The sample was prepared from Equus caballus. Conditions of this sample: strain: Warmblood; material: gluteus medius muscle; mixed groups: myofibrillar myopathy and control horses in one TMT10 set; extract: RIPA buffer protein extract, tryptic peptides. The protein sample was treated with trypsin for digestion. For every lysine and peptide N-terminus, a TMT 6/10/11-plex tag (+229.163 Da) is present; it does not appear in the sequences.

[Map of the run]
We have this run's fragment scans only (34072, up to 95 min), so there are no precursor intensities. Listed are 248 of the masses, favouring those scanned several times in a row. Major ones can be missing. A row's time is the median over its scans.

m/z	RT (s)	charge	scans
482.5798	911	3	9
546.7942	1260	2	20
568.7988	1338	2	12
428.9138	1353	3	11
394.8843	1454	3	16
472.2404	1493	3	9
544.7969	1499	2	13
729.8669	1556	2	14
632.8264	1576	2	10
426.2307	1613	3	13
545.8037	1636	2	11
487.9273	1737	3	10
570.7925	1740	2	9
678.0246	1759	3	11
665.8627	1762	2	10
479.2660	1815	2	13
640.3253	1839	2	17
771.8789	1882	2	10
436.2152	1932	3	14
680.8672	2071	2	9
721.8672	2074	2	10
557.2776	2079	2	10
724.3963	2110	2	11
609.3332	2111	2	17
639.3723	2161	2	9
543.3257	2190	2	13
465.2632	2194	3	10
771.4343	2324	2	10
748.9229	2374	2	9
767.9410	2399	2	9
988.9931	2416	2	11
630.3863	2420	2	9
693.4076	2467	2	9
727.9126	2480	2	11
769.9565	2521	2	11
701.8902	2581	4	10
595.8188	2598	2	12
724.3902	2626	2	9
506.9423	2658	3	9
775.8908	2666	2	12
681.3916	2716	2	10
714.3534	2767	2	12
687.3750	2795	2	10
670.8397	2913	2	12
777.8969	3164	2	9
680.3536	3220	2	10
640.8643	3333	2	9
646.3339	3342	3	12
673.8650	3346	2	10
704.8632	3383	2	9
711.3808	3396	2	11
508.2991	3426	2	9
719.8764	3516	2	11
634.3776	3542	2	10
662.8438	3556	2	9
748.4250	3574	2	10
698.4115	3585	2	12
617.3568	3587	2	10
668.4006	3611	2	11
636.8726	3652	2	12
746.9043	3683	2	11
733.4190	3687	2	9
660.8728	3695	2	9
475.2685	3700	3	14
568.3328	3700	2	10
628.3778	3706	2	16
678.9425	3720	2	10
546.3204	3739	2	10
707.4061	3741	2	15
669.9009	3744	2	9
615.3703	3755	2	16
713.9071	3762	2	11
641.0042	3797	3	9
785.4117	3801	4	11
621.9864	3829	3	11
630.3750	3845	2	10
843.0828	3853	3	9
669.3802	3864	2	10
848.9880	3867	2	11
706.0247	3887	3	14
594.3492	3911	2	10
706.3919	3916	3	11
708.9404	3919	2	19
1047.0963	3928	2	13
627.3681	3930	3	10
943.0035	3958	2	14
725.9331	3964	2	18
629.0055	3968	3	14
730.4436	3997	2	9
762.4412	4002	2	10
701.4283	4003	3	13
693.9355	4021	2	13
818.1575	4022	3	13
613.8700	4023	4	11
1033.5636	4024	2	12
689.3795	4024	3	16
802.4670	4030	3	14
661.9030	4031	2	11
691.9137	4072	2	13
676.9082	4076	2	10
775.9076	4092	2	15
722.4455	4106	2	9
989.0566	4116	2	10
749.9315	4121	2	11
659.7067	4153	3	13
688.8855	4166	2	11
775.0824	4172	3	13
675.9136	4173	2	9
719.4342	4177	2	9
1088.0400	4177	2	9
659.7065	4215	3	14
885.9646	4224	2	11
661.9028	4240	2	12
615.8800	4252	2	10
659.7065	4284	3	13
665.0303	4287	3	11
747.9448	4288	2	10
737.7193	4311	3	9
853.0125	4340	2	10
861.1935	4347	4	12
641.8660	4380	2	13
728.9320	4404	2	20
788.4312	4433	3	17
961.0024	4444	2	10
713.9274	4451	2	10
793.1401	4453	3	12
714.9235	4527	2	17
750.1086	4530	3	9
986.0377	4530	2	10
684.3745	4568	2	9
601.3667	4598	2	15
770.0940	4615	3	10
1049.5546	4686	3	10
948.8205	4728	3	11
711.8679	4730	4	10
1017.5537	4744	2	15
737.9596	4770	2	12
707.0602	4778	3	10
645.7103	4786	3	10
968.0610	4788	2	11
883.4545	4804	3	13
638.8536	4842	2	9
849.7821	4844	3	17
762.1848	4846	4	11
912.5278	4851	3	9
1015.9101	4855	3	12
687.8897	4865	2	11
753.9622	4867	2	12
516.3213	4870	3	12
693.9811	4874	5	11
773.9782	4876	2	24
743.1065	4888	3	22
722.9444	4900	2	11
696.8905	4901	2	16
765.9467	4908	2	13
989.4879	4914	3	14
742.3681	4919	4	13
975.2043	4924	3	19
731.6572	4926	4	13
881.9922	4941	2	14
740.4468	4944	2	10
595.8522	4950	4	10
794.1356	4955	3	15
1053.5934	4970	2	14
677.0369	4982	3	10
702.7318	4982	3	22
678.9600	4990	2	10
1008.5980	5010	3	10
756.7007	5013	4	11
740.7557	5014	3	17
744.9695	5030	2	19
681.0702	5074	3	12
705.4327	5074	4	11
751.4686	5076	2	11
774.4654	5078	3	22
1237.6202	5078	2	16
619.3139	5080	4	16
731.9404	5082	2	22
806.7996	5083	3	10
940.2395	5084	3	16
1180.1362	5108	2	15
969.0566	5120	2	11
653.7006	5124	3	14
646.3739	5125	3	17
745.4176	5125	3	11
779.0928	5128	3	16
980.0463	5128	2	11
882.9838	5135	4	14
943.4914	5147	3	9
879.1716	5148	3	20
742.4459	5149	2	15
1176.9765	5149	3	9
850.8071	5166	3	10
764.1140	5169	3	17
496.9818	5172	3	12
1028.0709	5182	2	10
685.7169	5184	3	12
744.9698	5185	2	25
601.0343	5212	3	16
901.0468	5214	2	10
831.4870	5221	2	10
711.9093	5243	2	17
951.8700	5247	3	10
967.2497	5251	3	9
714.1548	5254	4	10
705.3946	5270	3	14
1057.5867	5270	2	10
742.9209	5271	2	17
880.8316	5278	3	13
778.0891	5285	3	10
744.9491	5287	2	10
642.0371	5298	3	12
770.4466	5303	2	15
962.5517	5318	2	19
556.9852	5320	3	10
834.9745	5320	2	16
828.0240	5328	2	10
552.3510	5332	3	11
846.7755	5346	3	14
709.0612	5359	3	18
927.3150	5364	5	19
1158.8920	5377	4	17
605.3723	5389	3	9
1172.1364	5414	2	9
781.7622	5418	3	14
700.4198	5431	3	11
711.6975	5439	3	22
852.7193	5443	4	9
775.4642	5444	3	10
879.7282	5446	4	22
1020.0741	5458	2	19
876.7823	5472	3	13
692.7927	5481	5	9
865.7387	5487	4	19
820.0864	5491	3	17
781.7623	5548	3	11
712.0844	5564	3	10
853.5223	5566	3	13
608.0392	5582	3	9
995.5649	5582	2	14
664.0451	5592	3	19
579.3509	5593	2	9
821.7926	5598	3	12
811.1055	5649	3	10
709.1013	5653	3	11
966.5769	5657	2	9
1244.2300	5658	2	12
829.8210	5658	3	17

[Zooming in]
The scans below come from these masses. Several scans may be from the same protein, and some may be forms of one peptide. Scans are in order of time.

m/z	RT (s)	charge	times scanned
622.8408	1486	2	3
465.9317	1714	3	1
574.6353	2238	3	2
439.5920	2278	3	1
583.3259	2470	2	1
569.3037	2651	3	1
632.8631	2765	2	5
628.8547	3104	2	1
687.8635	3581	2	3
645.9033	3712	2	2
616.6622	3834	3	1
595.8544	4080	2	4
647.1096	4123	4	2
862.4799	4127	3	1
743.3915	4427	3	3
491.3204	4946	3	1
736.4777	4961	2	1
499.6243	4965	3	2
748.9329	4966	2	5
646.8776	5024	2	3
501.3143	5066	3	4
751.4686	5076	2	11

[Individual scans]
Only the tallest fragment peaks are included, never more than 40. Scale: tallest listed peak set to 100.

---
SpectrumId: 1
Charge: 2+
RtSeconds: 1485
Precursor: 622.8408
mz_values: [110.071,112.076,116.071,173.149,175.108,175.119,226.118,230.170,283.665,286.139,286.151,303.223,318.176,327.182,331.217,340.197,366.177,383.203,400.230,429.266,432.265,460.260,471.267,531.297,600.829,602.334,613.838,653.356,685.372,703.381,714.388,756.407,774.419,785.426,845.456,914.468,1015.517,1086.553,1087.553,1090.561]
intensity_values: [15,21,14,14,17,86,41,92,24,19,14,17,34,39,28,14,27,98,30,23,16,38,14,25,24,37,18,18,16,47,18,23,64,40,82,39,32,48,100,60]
Fragment annotation:
175.119,y1+ +R
331.217,b1+ +T
460.260,b2+ +E
531.297,b3+ +A
383.203,y3-H2O+
303.223,a1+
432.265,a2+
613.838,precursor-H2O++
230.170,whole tag
Peptide call: TEAEALEPR
Match confidence: 90%

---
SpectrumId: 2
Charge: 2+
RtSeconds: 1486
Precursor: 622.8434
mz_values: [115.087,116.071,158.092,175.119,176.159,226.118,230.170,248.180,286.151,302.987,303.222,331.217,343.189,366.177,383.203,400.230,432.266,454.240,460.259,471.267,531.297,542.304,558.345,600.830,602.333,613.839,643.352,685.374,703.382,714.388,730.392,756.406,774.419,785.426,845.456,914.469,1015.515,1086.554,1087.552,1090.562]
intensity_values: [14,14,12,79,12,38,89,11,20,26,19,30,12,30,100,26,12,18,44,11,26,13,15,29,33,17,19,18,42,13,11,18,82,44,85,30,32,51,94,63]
Same precursor as scan 1 and at about the same time. Shared peaks include scan 1's b1+, b2+, b3+ and y1+.
Fragment annotation:
175.119,y1+ +R
331.217,b1+ +T
460.259,b2+ +E
531.297,b3+ +A
158.092,y1-NH3+
383.203,y3-H2O+
303.222,a1+
432.266,a2+
230.170,whole tag
Peptide call: TEAEALEPR
Match confidence: 85%

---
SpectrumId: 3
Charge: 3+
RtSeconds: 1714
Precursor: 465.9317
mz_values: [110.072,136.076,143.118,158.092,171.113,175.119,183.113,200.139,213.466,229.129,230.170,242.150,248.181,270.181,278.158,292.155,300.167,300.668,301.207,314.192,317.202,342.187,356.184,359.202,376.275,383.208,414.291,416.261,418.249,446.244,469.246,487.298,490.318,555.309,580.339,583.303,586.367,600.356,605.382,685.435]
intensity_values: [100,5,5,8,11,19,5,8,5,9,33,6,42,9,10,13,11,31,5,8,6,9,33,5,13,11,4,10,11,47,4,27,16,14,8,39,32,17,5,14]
Fragment annotation:
175.119,y1+ +R
416.261,y4+ +VAA
487.298,y5+ +A
586.367,y6+ +V
685.435,y7+ +V
317.202,b1+ +S
446.244,b2+ +E
583.303,b3+ +H
292.155,b3++
356.184,b4++ +Q
158.092,y1-NH3+
229.129,y2-NH3+
300.167,y3-NH3+
418.249,a2+
555.309,a3+
143.118,internal VA-CO
171.113,internal VA
242.150,internal AVA
270.181,internal VVA
110.072,immonium H
230.170,whole tag
Peptide call: SEHQVVAVAAR
Match confidence: 99%

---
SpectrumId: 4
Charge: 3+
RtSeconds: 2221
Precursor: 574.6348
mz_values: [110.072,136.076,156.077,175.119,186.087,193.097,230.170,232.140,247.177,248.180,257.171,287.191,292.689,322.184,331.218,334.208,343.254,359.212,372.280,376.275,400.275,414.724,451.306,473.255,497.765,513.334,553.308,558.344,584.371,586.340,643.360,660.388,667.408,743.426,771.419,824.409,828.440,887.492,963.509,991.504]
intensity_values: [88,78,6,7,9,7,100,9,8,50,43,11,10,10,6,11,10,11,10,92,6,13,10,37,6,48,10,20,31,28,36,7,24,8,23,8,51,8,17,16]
Fragment annotation:
376.275,y1+ +K
513.334,y2+ +H
257.171,y2++
584.371,y3+ +A
292.689,y3++
359.212,b1+ +E
473.255,b2+ +N
586.340,b3+ +L
643.360,b4+ +G
771.419,b5+ +Q
828.440,b6+ +G
991.504,b7+ +Y
667.408,y4-CH4SO+
887.492,y6-CH4SO+
331.218,a1+
558.344,a3+
743.426,a5+
963.509,a7+
553.308,precursor-CH4SO+++
186.087,internal GQ
110.072,immonium H
136.076,immonium Y
230.170,whole tag
Peptide call: ENLGQGYM[Oxidation]AHK
Match confidence: 99%

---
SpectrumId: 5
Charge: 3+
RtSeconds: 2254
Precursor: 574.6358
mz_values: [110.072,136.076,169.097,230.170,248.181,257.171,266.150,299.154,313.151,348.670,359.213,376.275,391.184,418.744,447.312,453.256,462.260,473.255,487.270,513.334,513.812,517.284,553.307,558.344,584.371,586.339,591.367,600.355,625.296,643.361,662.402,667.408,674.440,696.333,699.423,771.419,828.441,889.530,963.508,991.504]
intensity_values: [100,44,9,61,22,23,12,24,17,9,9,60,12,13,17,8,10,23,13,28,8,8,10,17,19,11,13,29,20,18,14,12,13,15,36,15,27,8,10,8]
The same precursor as scan 4. Recurring here: scan 4's b4+, b5+, b6+, b7+, y1+, y2+, y2++ and y3+.
Fragment annotation:
376.275,y1+ +K
513.334,y2+ +H
257.171,y2++
584.371,y3+ +A
359.213,b1+ +E
473.255,b2+ +N
586.339,b3+ +L
643.361,b4+ +G
771.419,b5+ +Q
828.441,b6+ +G
991.504,b7+ +Y
667.408,y4-CH4SO+
558.344,a3+
963.508,a7+
553.307,precursor-CH4SO+++
110.072,immonium H
136.076,immonium Y
230.170,whole tag
Peptide call: ENLGQGYM[Oxidation]AHK
Match confidence: 99%

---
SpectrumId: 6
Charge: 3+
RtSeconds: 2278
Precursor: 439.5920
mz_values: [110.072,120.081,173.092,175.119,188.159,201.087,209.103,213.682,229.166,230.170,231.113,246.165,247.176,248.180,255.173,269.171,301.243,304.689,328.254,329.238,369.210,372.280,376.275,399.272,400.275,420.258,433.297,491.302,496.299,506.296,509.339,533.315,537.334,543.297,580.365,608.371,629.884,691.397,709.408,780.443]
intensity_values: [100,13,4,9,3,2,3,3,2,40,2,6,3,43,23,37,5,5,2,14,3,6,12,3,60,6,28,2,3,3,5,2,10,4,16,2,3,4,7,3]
Fragment annotation:
376.275,y1+ +K
433.297,y2+ +G
580.365,y3+ +F
709.408,y4+ +E
780.443,y5+ +A
329.238,b1+ +V
400.275,b2+ +A
537.334,b3+ +H
269.171,b3++
608.371,b4+ +A
304.689,b4++
369.210,b5++ +E
691.397,y4-H2O+
301.243,a1+
372.280,a2+
509.339,a3+
173.092,internal AE-CO
201.087,internal AE
209.103,internal AH
110.072,immonium H
120.081,immonium F
230.170,whole tag
Peptide call: VAHAEFGK
Match confidence: 99%

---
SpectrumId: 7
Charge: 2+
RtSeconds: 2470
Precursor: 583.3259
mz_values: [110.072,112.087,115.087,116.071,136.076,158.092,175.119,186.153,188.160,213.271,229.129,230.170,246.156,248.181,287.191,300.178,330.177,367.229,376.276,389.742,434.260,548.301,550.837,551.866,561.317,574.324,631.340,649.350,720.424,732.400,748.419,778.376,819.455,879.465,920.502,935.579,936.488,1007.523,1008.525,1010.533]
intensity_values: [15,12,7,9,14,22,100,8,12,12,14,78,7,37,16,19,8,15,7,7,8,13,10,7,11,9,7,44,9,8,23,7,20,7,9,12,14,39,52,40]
Fragment annotation:
175.119,y1+ +R
246.156,y2+ +A
732.400,y7+
879.465,y8+ +F
287.191,b1+ +G
434.260,b2+ +F
548.301,b3+ +N
649.350,b4+ +T
748.419,b5+ +V
819.455,b6+ +A
920.502,b7+ +T
158.092,y1-NH3+
229.129,y2-NH3+
330.177,y3-NH3+
631.340,b4-H2O+
720.424,a5+
574.324,precursor-H2O++
112.087,immonium R-NH3
230.170,whole tag
Peptide call: GFNTVATAR
Match confidence: 99%

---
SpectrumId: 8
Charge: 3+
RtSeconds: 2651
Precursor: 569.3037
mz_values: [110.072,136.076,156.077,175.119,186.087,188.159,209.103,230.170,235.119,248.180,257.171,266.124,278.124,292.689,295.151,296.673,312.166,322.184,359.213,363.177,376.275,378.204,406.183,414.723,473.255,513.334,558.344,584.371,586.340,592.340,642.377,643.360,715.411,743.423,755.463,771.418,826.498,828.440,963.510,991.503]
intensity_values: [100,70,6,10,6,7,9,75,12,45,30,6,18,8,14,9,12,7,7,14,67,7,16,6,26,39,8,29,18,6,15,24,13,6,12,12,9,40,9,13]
Relative to scan 4, the neutral mass is about 15.99 Da lighter. The peaks in common include scan 4's b5+, b6+, b7+, y1+, y2+, y2++, y3+ and y3++.
Fragment annotation:
376.275,y1+ +K
513.334,y2+ +H
257.171,y2++
584.371,y3+ +A
292.689,y3++
715.411,y4+ +M
359.213,b1+ +E
473.255,b2+ +N
586.340,b3+ +L
643.360,b4+ +G
771.418,b5+ +Q
828.440,b6+ +G
991.503,b7+ +Y
558.344,a3+
743.423,a5+
963.510,a7+
186.087,internal GQ
209.103,internal AH
110.072,immonium H
136.076,immonium Y
230.170,whole tag
Peptide call: ENLGQGYMAHK
Match confidence: 99%

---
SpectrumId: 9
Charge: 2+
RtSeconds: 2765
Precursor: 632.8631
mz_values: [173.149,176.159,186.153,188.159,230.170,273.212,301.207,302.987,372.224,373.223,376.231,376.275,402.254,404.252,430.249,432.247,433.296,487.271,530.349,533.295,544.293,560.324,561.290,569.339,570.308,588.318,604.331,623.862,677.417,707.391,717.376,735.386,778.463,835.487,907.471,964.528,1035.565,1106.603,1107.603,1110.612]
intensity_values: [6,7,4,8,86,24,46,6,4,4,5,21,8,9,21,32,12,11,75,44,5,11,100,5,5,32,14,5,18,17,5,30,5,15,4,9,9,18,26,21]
Fragment annotation:
376.275,y1+ +K
433.296,y2+ +G
530.349,y3+ +P
301.207,b1+ +A
432.247,b2+ +M
533.295,b3+ +T
273.212,a1+
404.252,a2+
230.170,whole tag
Peptide call: AMTW[Oxidation]PGK
Match confidence: 40%

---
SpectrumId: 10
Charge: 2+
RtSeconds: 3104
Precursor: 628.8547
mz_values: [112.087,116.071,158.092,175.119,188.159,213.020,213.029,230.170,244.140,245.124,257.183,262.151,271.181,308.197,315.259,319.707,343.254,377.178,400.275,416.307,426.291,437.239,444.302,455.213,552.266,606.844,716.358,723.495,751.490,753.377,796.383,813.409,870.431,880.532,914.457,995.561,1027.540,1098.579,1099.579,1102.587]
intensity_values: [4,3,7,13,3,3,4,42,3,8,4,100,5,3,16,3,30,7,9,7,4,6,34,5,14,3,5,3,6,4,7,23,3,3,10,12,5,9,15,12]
Fragment annotation:
175.119,y1+ +R
262.151,y2+ +S
377.178,y3+ +D
716.358,y6+ +PLE
813.409,y7+ +P
914.457,y8+ +T
343.254,b1+ +L
444.302,b2+ +T
751.490,b5+ +PPL
880.532,b6+ +E
995.561,b7+ +D
158.092,y1-NH3+
244.140,y2-H2O+
245.124,y2-NH3+
796.383,y7-NH3+
426.291,b2-H2O+
315.259,a1+
416.307,a2+
723.495,a5+
308.197,internal PPL
437.239,internal PPLE
455.213,internal PLED
552.266,internal PPLED
112.087,immonium R-NH3
230.170,whole tag
Peptide call: LTPPLEDSR
Match confidence: 99%

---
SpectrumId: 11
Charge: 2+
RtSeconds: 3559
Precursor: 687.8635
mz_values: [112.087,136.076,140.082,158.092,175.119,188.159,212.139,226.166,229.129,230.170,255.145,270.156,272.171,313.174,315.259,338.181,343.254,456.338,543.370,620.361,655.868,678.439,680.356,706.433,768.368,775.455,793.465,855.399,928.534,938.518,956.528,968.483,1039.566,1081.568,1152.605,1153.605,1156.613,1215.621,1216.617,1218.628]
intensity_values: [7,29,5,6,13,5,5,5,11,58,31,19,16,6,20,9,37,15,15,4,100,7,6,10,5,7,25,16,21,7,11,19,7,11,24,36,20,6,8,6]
Fragment annotation:
175.119,y1+ +R
272.171,y2+ +P
343.254,b1+ +L
456.338,b2+ +I
543.370,b3+ +S
706.433,b4+ +Y
793.465,b5+ +S
956.528,b6+ +Y
158.092,y1-NH3+
255.145,y2-NH3+
768.368,y6-CH4SO+
855.399,y7-CH4SO+
968.483,y8-CH4SO+
775.455,b5-H2O+
938.518,b6-H2O+
1039.566,b7-CH4SO+
315.259,a1+
678.439,a4+
928.534,a6+
655.868,precursor-CH4SO++
112.087,immonium R-NH3
136.076,immonium Y
230.170,whole tag
Peptide call: LISYSYM[Oxidation]PR
Match confidence: 99%

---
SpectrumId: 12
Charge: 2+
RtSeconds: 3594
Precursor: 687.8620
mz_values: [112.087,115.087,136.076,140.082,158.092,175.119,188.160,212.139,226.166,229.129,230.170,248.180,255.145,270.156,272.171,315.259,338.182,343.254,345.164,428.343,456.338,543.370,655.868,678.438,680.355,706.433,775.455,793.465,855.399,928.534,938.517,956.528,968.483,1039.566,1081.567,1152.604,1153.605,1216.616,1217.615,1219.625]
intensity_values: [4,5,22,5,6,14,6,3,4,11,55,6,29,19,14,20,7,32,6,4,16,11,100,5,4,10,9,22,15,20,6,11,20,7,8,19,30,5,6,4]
Same precursor as scan 11. The peaks in common include that scan's b1+, b2+, b3+, b4+, b5+, b6+, y1+ and y2+.
Fragment annotation:
175.119,y1+ +R
272.171,y2+ +P
343.254,b1+ +L
456.338,b2+ +I
543.370,b3+ +S
706.433,b4+ +Y
793.465,b5+ +S
956.528,b6+ +Y
158.092,y1-NH3+
255.145,y2-NH3+
855.399,y7-CH4SO+
968.483,y8-CH4SO+
775.455,b5-H2O+
938.517,b6-H2O+
1039.566,b7-CH4SO+
315.259,a1+
428.343,a2+
678.438,a4+
928.534,a6+
655.868,precursor-CH4SO++
112.087,immonium R-NH3
136.076,immonium Y
230.170,whole tag
Peptide call: LISYSYM[Oxidation]PR
Match confidence: 99%

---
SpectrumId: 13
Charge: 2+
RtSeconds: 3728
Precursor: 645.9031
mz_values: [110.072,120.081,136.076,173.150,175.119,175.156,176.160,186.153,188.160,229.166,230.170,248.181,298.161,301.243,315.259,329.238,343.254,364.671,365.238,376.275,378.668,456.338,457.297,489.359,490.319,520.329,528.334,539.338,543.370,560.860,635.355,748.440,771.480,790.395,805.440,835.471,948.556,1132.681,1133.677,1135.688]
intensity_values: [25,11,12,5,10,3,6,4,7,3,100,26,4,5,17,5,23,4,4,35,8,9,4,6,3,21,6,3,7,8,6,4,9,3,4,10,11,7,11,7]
Fragment annotation:
376.275,y1+ +K
520.329,y3+ +GS
635.355,y4+ +D
748.440,y5+ +L
835.471,y6+ +S
948.556,y7+ +I
343.254,b1+ +I
456.338,b2+ +I
543.370,b3+ +S
771.480,b5+ +LD
315.259,a1+
230.170,whole tag
Peptide call: IISLDGSK
Match confidence: 99%

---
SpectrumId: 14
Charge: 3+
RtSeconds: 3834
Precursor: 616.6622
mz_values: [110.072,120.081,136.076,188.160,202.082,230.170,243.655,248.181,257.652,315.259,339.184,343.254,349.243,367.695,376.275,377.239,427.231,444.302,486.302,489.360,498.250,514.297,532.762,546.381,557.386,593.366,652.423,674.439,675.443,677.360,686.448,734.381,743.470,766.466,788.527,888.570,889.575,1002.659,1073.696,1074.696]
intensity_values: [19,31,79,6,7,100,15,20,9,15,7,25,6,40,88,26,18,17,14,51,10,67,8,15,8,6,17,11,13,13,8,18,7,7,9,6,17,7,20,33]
Fragment annotation:
376.275,y1+ +K
489.360,y2+ +L
652.423,y3+ +Y
766.466,y4+ +N
377.239,b1+ +F
514.297,b2+ +H
257.652,b2++
677.360,b3+ +Y
339.184,b3++
734.381,b4+ +G
367.695,b4++
498.250,b6++ +FN
532.762,b7-H2O++
349.243,a1+
486.302,a2+
202.082,internal NS
110.072,immonium H
120.081,immonium F
136.076,immonium Y
230.170,whole tag
Peptide call: FHYGFNSNYLK
Match confidence: 99%
Likely also present: LTIQGLK (2+), giving b2+ 444.302, y3+ 546.381, b3+ 557.386, y4+ 674.439, y6+ 888.570

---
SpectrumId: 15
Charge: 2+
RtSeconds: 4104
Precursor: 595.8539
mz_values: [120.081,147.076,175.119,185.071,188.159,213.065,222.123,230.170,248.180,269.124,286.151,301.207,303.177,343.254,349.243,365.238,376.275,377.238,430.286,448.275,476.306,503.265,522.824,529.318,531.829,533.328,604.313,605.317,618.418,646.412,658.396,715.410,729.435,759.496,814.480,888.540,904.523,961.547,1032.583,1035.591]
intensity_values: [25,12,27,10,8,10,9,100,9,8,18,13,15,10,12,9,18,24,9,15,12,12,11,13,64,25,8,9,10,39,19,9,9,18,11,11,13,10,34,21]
Fragment annotation:
147.076,y1+ +Q
303.177,y2+ +R
715.410,y6+
814.480,y7+ +V
377.238,b1+ +F
476.306,b2+ +V
533.328,b3+ +G
646.412,b4+ +L
759.496,b5+ +L
888.540,b6+ +E
522.824,b7++ +R
286.151,y2-NH3+
349.243,a1+
618.418,a4+
120.081,immonium F
230.170,whole tag
Peptide call: FVGLLERQ
Match confidence: 99%

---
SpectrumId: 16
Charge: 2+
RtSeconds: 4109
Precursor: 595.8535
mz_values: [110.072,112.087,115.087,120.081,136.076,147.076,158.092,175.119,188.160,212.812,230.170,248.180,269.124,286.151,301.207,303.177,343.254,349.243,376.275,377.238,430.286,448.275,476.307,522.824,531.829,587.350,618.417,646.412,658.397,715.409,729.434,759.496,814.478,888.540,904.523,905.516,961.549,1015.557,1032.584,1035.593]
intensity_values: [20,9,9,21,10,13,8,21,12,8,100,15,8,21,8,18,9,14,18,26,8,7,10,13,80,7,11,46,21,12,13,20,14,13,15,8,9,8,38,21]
Same precursor as scan 15 and at about the same time. Recurring here: scan 15's b4+, b5+, b6+, b7++, y1+, y2+, y6+ and y7+.
Fragment annotation:
147.076,y1+ +Q
303.177,y2+ +R
715.409,y6+
814.478,y7+ +V
377.238,b1+ +F
476.307,b2+ +V
646.412,b4+ +GL
759.496,b5+ +L
888.540,b6+ +E
522.824,b7++ +R
286.151,y2-NH3+
349.243,a1+
618.417,a4+
587.350,precursor-NH3++
112.087,immonium R-NH3
120.081,immonium F
230.170,whole tag
Peptide call: FVGLLERQ
Match confidence: 99%

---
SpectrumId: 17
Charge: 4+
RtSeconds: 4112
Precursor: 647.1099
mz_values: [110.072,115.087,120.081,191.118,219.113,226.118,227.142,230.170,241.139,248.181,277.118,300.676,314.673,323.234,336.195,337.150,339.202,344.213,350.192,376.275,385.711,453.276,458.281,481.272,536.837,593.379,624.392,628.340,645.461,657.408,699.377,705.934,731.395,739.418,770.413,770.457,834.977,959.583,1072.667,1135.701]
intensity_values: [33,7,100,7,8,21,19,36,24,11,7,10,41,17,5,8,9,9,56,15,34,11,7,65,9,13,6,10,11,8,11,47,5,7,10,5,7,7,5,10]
Fragment annotation:
376.275,y1+ +K
645.461,y3+ +IR
323.234,y3++
959.583,y6+ +AQD
1072.667,y7+ +L
536.837,y7++
593.379,y8++ +L
657.408,y9++ +Q
705.934,y10++ +P
770.457,y11++ +E
834.977,y12++ +E
344.213,b2+ +GG
481.272,b3+ +H
241.139,b3++
628.340,b4+ +F
314.673,b4++
699.377,b5+ +A
350.192,b5++
770.413,b6+ +A
385.711,b6++
453.276,a3+
191.118,internal FA-CO
219.113,internal FA
226.118,internal PQ
277.118,internal FE
339.202,internal PQL
110.072,immonium H
120.081,immonium F
230.170,whole tag
Peptide call: GGHFAAFEEPQLLAQDIRK
Match confidence: 99%

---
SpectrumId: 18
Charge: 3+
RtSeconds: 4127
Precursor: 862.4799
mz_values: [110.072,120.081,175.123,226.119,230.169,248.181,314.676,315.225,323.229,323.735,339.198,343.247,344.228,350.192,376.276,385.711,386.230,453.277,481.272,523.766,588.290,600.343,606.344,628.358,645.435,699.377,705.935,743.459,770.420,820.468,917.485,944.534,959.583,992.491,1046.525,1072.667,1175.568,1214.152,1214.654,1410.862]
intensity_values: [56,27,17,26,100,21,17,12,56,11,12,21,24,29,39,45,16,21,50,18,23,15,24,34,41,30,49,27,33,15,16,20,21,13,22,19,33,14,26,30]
The same neutral mass as scan 17, at another charge and at about the same time. Recurring here: that scan's b5+, b5++, b6+, b6++, y1+, y6+, y7+ and y10++.
Fragment annotation:
376.276,y1+ +K
959.583,y6+
1072.667,y7+ +L
1410.862,y10+ +PQL
705.935,y10++
481.272,b3+ +GGH
314.676,b4++ +F
699.377,b5+ +A
350.192,b5++
770.420,b6+ +A
385.711,b6++
917.485,b7+ +F
1046.525,b8+ +E
523.766,b8++
1175.568,b9+ +E
588.290,b9++
743.459,y4-NH3+
453.277,a3+
226.119,internal PQ
110.072,immonium H
120.081,immonium F
230.169,whole tag
Peptide call: GGHFAAFEEPQLLAQDIRK
Match confidence: 99%

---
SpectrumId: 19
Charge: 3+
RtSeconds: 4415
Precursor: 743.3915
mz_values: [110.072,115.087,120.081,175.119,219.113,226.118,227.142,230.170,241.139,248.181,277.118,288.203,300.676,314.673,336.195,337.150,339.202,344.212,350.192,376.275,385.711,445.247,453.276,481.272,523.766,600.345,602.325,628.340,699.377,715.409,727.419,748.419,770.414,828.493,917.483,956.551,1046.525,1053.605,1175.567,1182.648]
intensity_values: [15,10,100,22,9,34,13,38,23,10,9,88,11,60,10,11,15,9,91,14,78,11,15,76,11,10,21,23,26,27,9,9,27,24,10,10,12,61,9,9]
Compared with scan 17, the neutral mass is about 357.26 Da lighter. The peaks in common include that scan's b3+, b3++, b4+, b4++, b5+, b5++, b6+ and b6++. Shifted by that mass: that scan's y3+ to 288.203 (y2+ here), y6+ to 602.325 (y5+ here), y7+ to 715.409 (y6+ here).
Fragment annotation:
175.119,y1+ +R
288.203,y2+ +I
602.325,y5+ +AQD
715.409,y6+ +L
828.493,y7+ +L
956.551,y8+ +Q
1053.605,y9+ +P
1182.648,y10+ +E
344.212,b2+ +GG
481.272,b3+ +H
241.139,b3++
628.340,b4+ +F
314.673,b4++
699.377,b5+ +A
350.192,b5++
770.414,b6+ +A
385.711,b6++
917.483,b7+ +F
1046.525,b8+ +E
523.766,b8++
1175.567,b9+ +E
453.276,a3+
600.345,a4+
219.113,internal FA
226.118,internal PQ
277.118,internal FE
339.202,internal PQL
110.072,immonium H
120.081,immonium F
230.170,whole tag
Peptide call: GGHFAAFEEPQLLAQDIR
Match confidence: 99%

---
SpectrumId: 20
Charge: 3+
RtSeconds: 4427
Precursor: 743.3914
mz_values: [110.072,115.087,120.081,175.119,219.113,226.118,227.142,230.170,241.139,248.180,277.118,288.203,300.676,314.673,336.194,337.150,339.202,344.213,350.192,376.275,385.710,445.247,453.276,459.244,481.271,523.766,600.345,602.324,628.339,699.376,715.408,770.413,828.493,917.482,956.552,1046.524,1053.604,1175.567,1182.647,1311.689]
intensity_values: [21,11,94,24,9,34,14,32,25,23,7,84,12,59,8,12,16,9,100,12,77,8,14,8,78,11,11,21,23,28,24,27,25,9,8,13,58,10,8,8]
The same precursor as scan 19 and at about the same time. Shared peaks include scan 19's y1+, y2+, y5+, y6+, y7+, y8+, y9+ and y10+.
Fragment annotation:
175.119,y1+ +R
288.203,y2+ +I
602.324,y5+ +AQD
715.408,y6+ +L
828.493,y7+ +L
956.552,y8+ +Q
1053.604,y9+ +P
1182.647,y10+ +E
1311.689,y11+ +E
344.213,b2+ +GG
481.271,b3+ +H
241.139,b3++
628.339,b4+ +F
314.673,b4++
699.376,b5+ +A
350.192,b5++
770.413,b6+ +A
385.710,b6++
917.482,b7+ +F
459.244,b7++
1046.524,b8+ +E
523.766,b8++
1175.567,b9+ +E
453.276,a3+
600.345,a4+
219.113,internal FA
226.118,internal PQ
277.118,internal FE
339.202,internal PQL
110.072,immonium H
120.081,immonium F
230.170,whole tag
Peptide call: GGHFAAFEEPQLLAQDIR
Match confidence: 99%

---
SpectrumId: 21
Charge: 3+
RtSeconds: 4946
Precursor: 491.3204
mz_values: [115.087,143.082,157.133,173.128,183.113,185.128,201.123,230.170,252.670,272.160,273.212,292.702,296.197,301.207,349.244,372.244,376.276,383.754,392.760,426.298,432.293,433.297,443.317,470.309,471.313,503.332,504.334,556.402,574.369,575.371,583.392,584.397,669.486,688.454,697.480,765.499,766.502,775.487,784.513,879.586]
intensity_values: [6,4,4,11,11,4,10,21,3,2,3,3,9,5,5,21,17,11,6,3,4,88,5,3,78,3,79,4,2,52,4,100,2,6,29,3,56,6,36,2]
Fragment annotation:
376.276,y1+ +K
433.297,y2+ +G
504.334,y3+ +A
252.670,y3++
575.371,y4+ +A
688.454,y5+ +L
775.487,y6+ +S
301.207,b1+ +A
372.244,b2+ +A
471.313,b3+ +V
584.397,b4+ +L
697.480,b5+ +L
784.513,b6+ +S
766.502,b6-H2O+
879.586,b7-H2O+
273.212,a1+
443.317,a3+
556.402,a4+
669.486,a5+
115.087,internal AA-CO
143.082,internal AA
157.133,internal LA-CO
173.128,internal LS-CO
183.113,internal LS-H2O
185.128,internal LA
201.123,internal LS
272.160,internal SLA
230.170,whole tag
Peptide call: AAVLLSLAAGK
Match confidence: 99%

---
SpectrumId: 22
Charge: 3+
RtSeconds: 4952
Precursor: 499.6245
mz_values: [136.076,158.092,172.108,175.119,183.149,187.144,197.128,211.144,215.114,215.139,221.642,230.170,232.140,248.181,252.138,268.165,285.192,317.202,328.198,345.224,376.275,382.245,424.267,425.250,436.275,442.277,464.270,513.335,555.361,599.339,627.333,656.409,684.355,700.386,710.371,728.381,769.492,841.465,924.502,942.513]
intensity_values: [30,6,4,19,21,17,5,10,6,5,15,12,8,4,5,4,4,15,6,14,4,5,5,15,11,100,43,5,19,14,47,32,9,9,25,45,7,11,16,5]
Fragment annotation:
175.119,y1+ +R
232.140,y2+ +G
345.224,y3+ +L
442.277,y4+ +P
221.642,y4++
555.361,y5+ +L
656.409,y6+ +T
769.492,y7+ +L
317.202,b1+ +S
464.270,b2+ +F
627.333,b3+ +Y
728.381,b4+ +T
841.465,b5+ +L
942.513,b6+ +T
158.092,y1-NH3+
215.114,y2-NH3+
328.198,y3-NH3+
424.267,y4-H2O+
425.250,y4-NH3+
710.371,b4-H2O+
924.502,b6-H2O+
436.275,a2+
599.339,a3+
700.386,a4+
183.149,internal LP-CO
187.144,internal TL-CO
197.128,internal TL-H2O
211.144,internal LP
215.139,internal TL
268.165,internal PLG
136.076,immonium Y
230.170,whole tag
Peptide call: SFYTLTLPLGR
Match confidence: 99%

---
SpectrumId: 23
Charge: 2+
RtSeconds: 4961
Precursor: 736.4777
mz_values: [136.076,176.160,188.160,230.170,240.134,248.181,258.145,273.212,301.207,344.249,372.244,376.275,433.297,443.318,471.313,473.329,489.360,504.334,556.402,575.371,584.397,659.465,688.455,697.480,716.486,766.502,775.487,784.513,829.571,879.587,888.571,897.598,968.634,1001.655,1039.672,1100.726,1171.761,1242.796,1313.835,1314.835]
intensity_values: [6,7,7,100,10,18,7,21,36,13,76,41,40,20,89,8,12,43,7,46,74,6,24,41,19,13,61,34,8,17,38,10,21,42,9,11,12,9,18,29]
Same neutral mass as scan 21, at another charge and at about the same time. Recurring here: that scan's b5+, b6+, y1+, y2+, y3+, y4+, y5+ and y6+.
Fragment annotation:
376.275,y1+ +K
433.297,y2+ +G
504.334,y3+ +A
575.371,y4+ +A
688.455,y5+ +L
775.487,y6+ +S
888.571,y7+ +L
1001.655,y8+ +L
1100.726,y9+ +V
1171.761,y10+ +A
301.207,b1+ +A
372.244,b2+ +A
471.313,b3+ +V
584.397,b4+ +L
697.480,b5+ +L
784.513,b6+ +S
897.598,b7+ +L
968.634,b8+ +A
1039.672,b9+ +A
766.502,b6-H2O+
879.587,b7-H2O+
273.212,a1+
344.249,a2+
443.318,a3+
556.402,a4+
230.170,whole tag
Peptide call: AAVLLSLAAGK
Match confidence: 99%

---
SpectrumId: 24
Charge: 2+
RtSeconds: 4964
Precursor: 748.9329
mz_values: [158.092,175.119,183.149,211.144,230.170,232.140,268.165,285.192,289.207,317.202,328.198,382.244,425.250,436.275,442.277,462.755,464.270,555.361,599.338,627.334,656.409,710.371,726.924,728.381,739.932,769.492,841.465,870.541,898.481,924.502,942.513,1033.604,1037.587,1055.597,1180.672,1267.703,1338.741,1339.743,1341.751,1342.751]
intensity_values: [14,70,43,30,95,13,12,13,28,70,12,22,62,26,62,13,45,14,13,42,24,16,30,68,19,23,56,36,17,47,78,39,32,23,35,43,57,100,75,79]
The same neutral mass as scan 22, at another charge and at about the same time. The peaks in common include scan 22's b5+, b6+, y1+, y2+, y4+, y5+, y6+ and y7+.
Fragment annotation:
175.119,y1+ +R
232.140,y2+ +G
442.277,y4+ +PL
555.361,y5+ +L
656.409,y6+ +T
769.492,y7+ +L
870.541,y8+ +T
1033.604,y9+ +Y
1180.672,y10+ +F
317.202,b1+ +S
464.270,b2+ +F
627.334,b3+ +Y
728.381,b4+ +T
841.465,b5+ +L
942.513,b6+ +T
1055.597,b7+ +L
158.092,y1-NH3+
328.198,y3-NH3+
425.250,y4-NH3+
710.371,b4-H2O+
924.502,b6-H2O+
1037.587,b7-H2O+
289.207,a1+
436.275,a2+
599.338,a3+
739.932,precursor-H2O++
183.149,internal LP-CO
211.144,internal LP
268.165,internal PLG
230.170,whole tag
Peptide call: SFYTLTLPLGR
Match confidence: 99%

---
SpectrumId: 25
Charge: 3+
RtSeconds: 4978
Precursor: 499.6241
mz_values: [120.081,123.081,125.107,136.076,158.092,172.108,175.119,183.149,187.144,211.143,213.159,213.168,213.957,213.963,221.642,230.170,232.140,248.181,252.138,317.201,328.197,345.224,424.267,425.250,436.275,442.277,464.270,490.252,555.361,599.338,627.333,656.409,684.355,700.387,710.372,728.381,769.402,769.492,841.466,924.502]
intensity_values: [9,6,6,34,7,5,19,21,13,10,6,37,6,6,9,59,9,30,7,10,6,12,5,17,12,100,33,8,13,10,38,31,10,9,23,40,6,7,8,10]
Same neutral mass as scan 24, at another charge and at about the same time. Shared peaks include that scan's b4+, b5+, y1+, y2+, y4+, y5+, y6+ and y7+.
Fragment annotation:
175.119,y1+ +R
232.140,y2+ +G
345.224,y3+ +L
442.277,y4+ +P
221.642,y4++
555.361,y5+ +L
656.409,y6+ +T
769.492,y7+ +L
317.201,b1+ +S
464.270,b2+ +F
627.333,b3+ +Y
728.381,b4+ +T
841.466,b5+ +L
158.092,y1-NH3+
328.197,y3-NH3+
424.267,y4-H2O+
425.250,y4-NH3+
710.372,b4-H2O+
924.502,b6-H2O+
436.275,a2+
599.338,a3+
700.387,a4+
183.149,internal LP-CO
211.143,internal LP
120.081,immonium F
136.076,immonium Y
230.170,whole tag
Peptide call: SFYTLTLPLGR
Match confidence: 99%

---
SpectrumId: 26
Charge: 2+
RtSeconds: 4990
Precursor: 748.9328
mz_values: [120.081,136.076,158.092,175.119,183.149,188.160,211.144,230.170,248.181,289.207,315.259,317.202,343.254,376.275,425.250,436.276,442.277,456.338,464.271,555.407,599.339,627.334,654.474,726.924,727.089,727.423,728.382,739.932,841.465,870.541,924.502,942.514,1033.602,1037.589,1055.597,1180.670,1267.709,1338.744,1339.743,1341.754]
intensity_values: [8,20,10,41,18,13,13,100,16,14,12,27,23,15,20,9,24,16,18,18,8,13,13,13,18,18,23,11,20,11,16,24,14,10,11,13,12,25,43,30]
The same precursor as scan 24 and at about the same time. Shared peaks include scan 24's b5+, b6+, b7+, y1+, y4+, y8+, y9+ and y10+.
Fragment annotation:
175.119,y1+ +R
442.277,y4+ +PLG
870.541,y8+
1033.602,y9+ +Y
1180.670,y10+ +F
317.202,b1+ +S
464.271,b2+ +F
627.334,b3+ +Y
728.382,b4+ +T
841.465,b5+ +L
942.514,b6+ +T
1055.597,b7+ +L
158.092,y1-NH3+
425.250,y4-NH3+
924.502,b6-H2O+
1037.589,b7-H2O+
289.207,a1+
436.276,a2+
599.339,a3+
739.932,precursor-H2O++
183.149,internal LP-CO
211.144,internal LP
120.081,immonium F
136.076,immonium Y
230.170,whole tag
Peptide call: SFYTLTLPLGR
Match confidence: 99%

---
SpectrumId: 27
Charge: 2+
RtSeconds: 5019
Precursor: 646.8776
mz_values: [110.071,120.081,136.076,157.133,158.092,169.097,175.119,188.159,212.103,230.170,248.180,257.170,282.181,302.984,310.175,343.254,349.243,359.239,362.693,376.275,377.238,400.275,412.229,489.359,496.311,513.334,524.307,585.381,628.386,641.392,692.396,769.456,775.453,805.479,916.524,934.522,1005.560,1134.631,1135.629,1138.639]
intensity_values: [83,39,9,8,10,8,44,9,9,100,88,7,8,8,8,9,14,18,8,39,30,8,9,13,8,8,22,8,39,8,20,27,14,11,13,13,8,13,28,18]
Fragment annotation:
175.119,y1+ +R
359.239,y3+ +AL
769.456,y7+
916.524,y8+ +F
377.238,b1+ +F
524.307,b2+ +F
692.396,b4+ +PA
805.479,b5+ +I
934.522,b6+ +E
1005.560,b7+ +A
158.092,y1-NH3+
349.243,a1+
496.311,a2+
282.181,internal PAI
120.081,immonium F
230.170,whole tag
Peptide call: FFPAIEALR
Match confidence: 99%

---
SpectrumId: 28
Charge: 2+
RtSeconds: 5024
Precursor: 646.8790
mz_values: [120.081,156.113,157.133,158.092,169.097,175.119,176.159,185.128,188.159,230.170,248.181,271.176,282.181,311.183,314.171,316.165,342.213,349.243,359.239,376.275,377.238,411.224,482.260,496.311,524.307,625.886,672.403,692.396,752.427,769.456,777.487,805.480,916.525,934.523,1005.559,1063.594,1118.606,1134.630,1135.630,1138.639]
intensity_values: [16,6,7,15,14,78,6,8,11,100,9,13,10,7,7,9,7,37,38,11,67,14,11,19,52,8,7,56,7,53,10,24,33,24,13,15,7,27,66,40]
Same precursor as scan 27 and at about the same time. Recurring here: scan 27's b4+, b5+, b6+, b7+, y1+, y3+, y7+ and y8+.
Fragment annotation:
175.119,y1+ +R
359.239,y3+ +AL
672.403,y6+ +AIE
769.456,y7+ +P
916.525,y8+ +F
377.238,b1+ +F
524.307,b2+ +F
692.396,b4+ +PA
805.480,b5+ +I
934.523,b6+ +E
1005.559,b7+ +A
158.092,y1-NH3+
271.176,y2-NH3+
342.213,y3-NH3+
752.427,y7-NH3+
349.243,a1+
496.311,a2+
777.487,a5+
157.133,internal AI-CO
169.097,internal PA
185.128,internal AI
282.181,internal PAI
314.171,internal AIE
316.165,internal FPA
411.224,internal PAIE
482.260,internal PAIEA
120.081,immonium F
230.170,whole tag
Peptide call: FFPAIEALR
Match confidence: 99%

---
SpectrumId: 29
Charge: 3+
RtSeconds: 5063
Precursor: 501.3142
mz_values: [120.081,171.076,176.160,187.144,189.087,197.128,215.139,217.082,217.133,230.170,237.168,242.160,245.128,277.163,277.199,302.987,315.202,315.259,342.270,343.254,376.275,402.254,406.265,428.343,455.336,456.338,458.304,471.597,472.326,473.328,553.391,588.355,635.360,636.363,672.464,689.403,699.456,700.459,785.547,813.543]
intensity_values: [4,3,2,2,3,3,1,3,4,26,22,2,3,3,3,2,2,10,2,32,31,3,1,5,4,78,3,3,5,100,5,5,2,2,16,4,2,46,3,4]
Fragment annotation:
376.275,y1+ +K
473.328,y2+ +P
237.168,y2++
588.355,y3+ +D
689.403,y4+ +T
343.254,b1+ +I
456.338,b2+ +I
553.391,b3+ +P
700.459,b4+ +F
813.543,b5+ +L
315.259,a1+
428.343,a2+
672.464,a4+
785.547,a5+
187.144,internal LT-CO
189.087,internal TD-CO
197.128,internal LT-H2O
215.139,internal LT
217.082,internal TD
217.133,internal PF-CO
245.128,internal PF
120.081,immonium F
230.170,whole tag
Peptide call: IIPFLTDPK
Match confidence: 99%

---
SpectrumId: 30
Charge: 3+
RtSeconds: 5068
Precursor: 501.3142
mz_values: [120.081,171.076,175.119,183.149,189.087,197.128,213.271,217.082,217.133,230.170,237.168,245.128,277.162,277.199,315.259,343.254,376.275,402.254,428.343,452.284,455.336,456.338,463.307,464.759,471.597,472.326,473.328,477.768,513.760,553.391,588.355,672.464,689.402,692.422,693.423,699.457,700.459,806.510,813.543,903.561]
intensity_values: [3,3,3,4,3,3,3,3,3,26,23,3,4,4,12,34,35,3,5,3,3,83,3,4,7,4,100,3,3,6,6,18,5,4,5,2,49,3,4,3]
Same precursor as scan 29 and at about the same time. The peaks in common include scan 29's b3+, b4+, b5+, y1+, y2+, y2++, y3+ and y4+.
Fragment annotation:
376.275,y1+ +K
473.328,y2+ +P
237.168,y2++
588.355,y3+ +D
689.402,y4+ +T
343.254,b1+ +I
456.338,b2+ +I
553.391,b3+ +P
700.459,b4+ +F
813.543,b5+ +L
315.259,a1+
428.343,a2+
672.464,a4+
189.087,internal TD-CO
217.082,internal TD
217.133,internal PF-CO
245.128,internal PF
120.081,immonium F
230.170,whole tag
Peptide call: IIPFLTDPK
Match confidence: 99%

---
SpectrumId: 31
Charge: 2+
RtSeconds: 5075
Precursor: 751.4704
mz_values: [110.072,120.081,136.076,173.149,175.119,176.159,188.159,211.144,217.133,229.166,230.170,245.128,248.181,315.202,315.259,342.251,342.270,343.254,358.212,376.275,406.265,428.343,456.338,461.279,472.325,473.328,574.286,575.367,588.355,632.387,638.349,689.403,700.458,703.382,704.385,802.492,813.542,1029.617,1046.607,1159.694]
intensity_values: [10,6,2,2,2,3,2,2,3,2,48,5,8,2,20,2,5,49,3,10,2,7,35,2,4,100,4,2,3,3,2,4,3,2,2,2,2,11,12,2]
The same neutral mass as scan 29, at another charge and at about the same time. The peaks in common include scan 29's b1+, b2+, b4+, b5+, y1+, y2+, y3+ and y4+.
Fragment annotation:
376.275,y1+ +K
473.328,y2+ +P
588.355,y3+ +D
689.403,y4+ +T
802.492,y5+ +L
1046.607,y7+ +PF
1159.694,y8+ +I
343.254,b1+ +I
456.338,b2+ +I
700.458,b4+ +PF
813.542,b5+ +L
1029.617,b7+ +TD
315.259,a1+
428.343,a2+
211.144,internal IP
217.133,internal PF-CO
245.128,internal PF
358.212,internal IPF
574.286,internal PFLTD
120.081,immonium F
230.170,whole tag
Peptide call: IIPFLTDPK
Match confidence: 99%

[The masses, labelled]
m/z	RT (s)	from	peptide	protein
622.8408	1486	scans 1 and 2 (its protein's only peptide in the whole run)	TEAEALEPR	ZNF318 (rests on one peptide)
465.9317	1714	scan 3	SEHQVVAVAAR	DHDH
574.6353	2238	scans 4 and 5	ENLGQGYM[Oxidation]AHK	EPHX1
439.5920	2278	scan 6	VAHAEFGK	DHDH
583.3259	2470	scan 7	GFNTVATAR	EPHX1
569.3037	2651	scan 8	ENLGQGYMAHK	EPHX1
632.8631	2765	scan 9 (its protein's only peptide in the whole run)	AMTW[Oxidation]PGK (only a guess)	SYNE2, if the peptide is right (rests on one peptide)
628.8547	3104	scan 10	LTPPLEDSR	EPHX1
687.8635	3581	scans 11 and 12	LISYSYM[Oxidation]PR	EPHX1
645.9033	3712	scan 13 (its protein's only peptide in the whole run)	IISLDGSK	HOMER1 (rests on one peptide)
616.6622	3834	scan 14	FHYGFNSNYLK	EPHX1
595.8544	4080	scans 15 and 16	FVGLLERQ	EPHX1
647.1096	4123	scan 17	GGHFAAFEEPQLLAQDIRK	EPHX1
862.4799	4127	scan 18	GGHFAAFEEPQLLAQDIRK	EPHX1
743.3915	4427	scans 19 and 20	GGHFAAFEEPQLLAQDIR	EPHX1
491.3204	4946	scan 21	AAVLLSLAAGK	DHDH
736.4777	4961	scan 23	AAVLLSLAAGK	DHDH
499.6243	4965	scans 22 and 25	SFYTLTLPLGR	EPHX1
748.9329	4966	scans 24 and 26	SFYTLTLPLGR	EPHX1
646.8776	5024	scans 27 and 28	FFPAIEALR	DHDH
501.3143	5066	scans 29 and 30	IIPFLTDPK	EPHX1
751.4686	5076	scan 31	IIPFLTDPK	EPHX1

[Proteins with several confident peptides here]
- Scans 3, 6, 21, 23, 27 and 28: 4 peptides of Trans-1,2-dihydrobenzene-1,2-diol dehydrogenase (DHDH, A0A5F5PQ51). These scans cover residues 27-37, 81-91, 128-136 and 149-156 of its 242 residues.
- Scans 4, 5, 7, 8, 10, 11, 12, 14, 15, 16, 17, 18, 19, 20, 22, 24, 25, 26, 29, 30 and 31: 10 peptides of Epoxide hydrolase 1 (EPHX1, A0A9L0TSG4). These scans cover residues 175-194, 263-271, 301-309, 359-369, 479-489 and 523-558 of its 558 residues.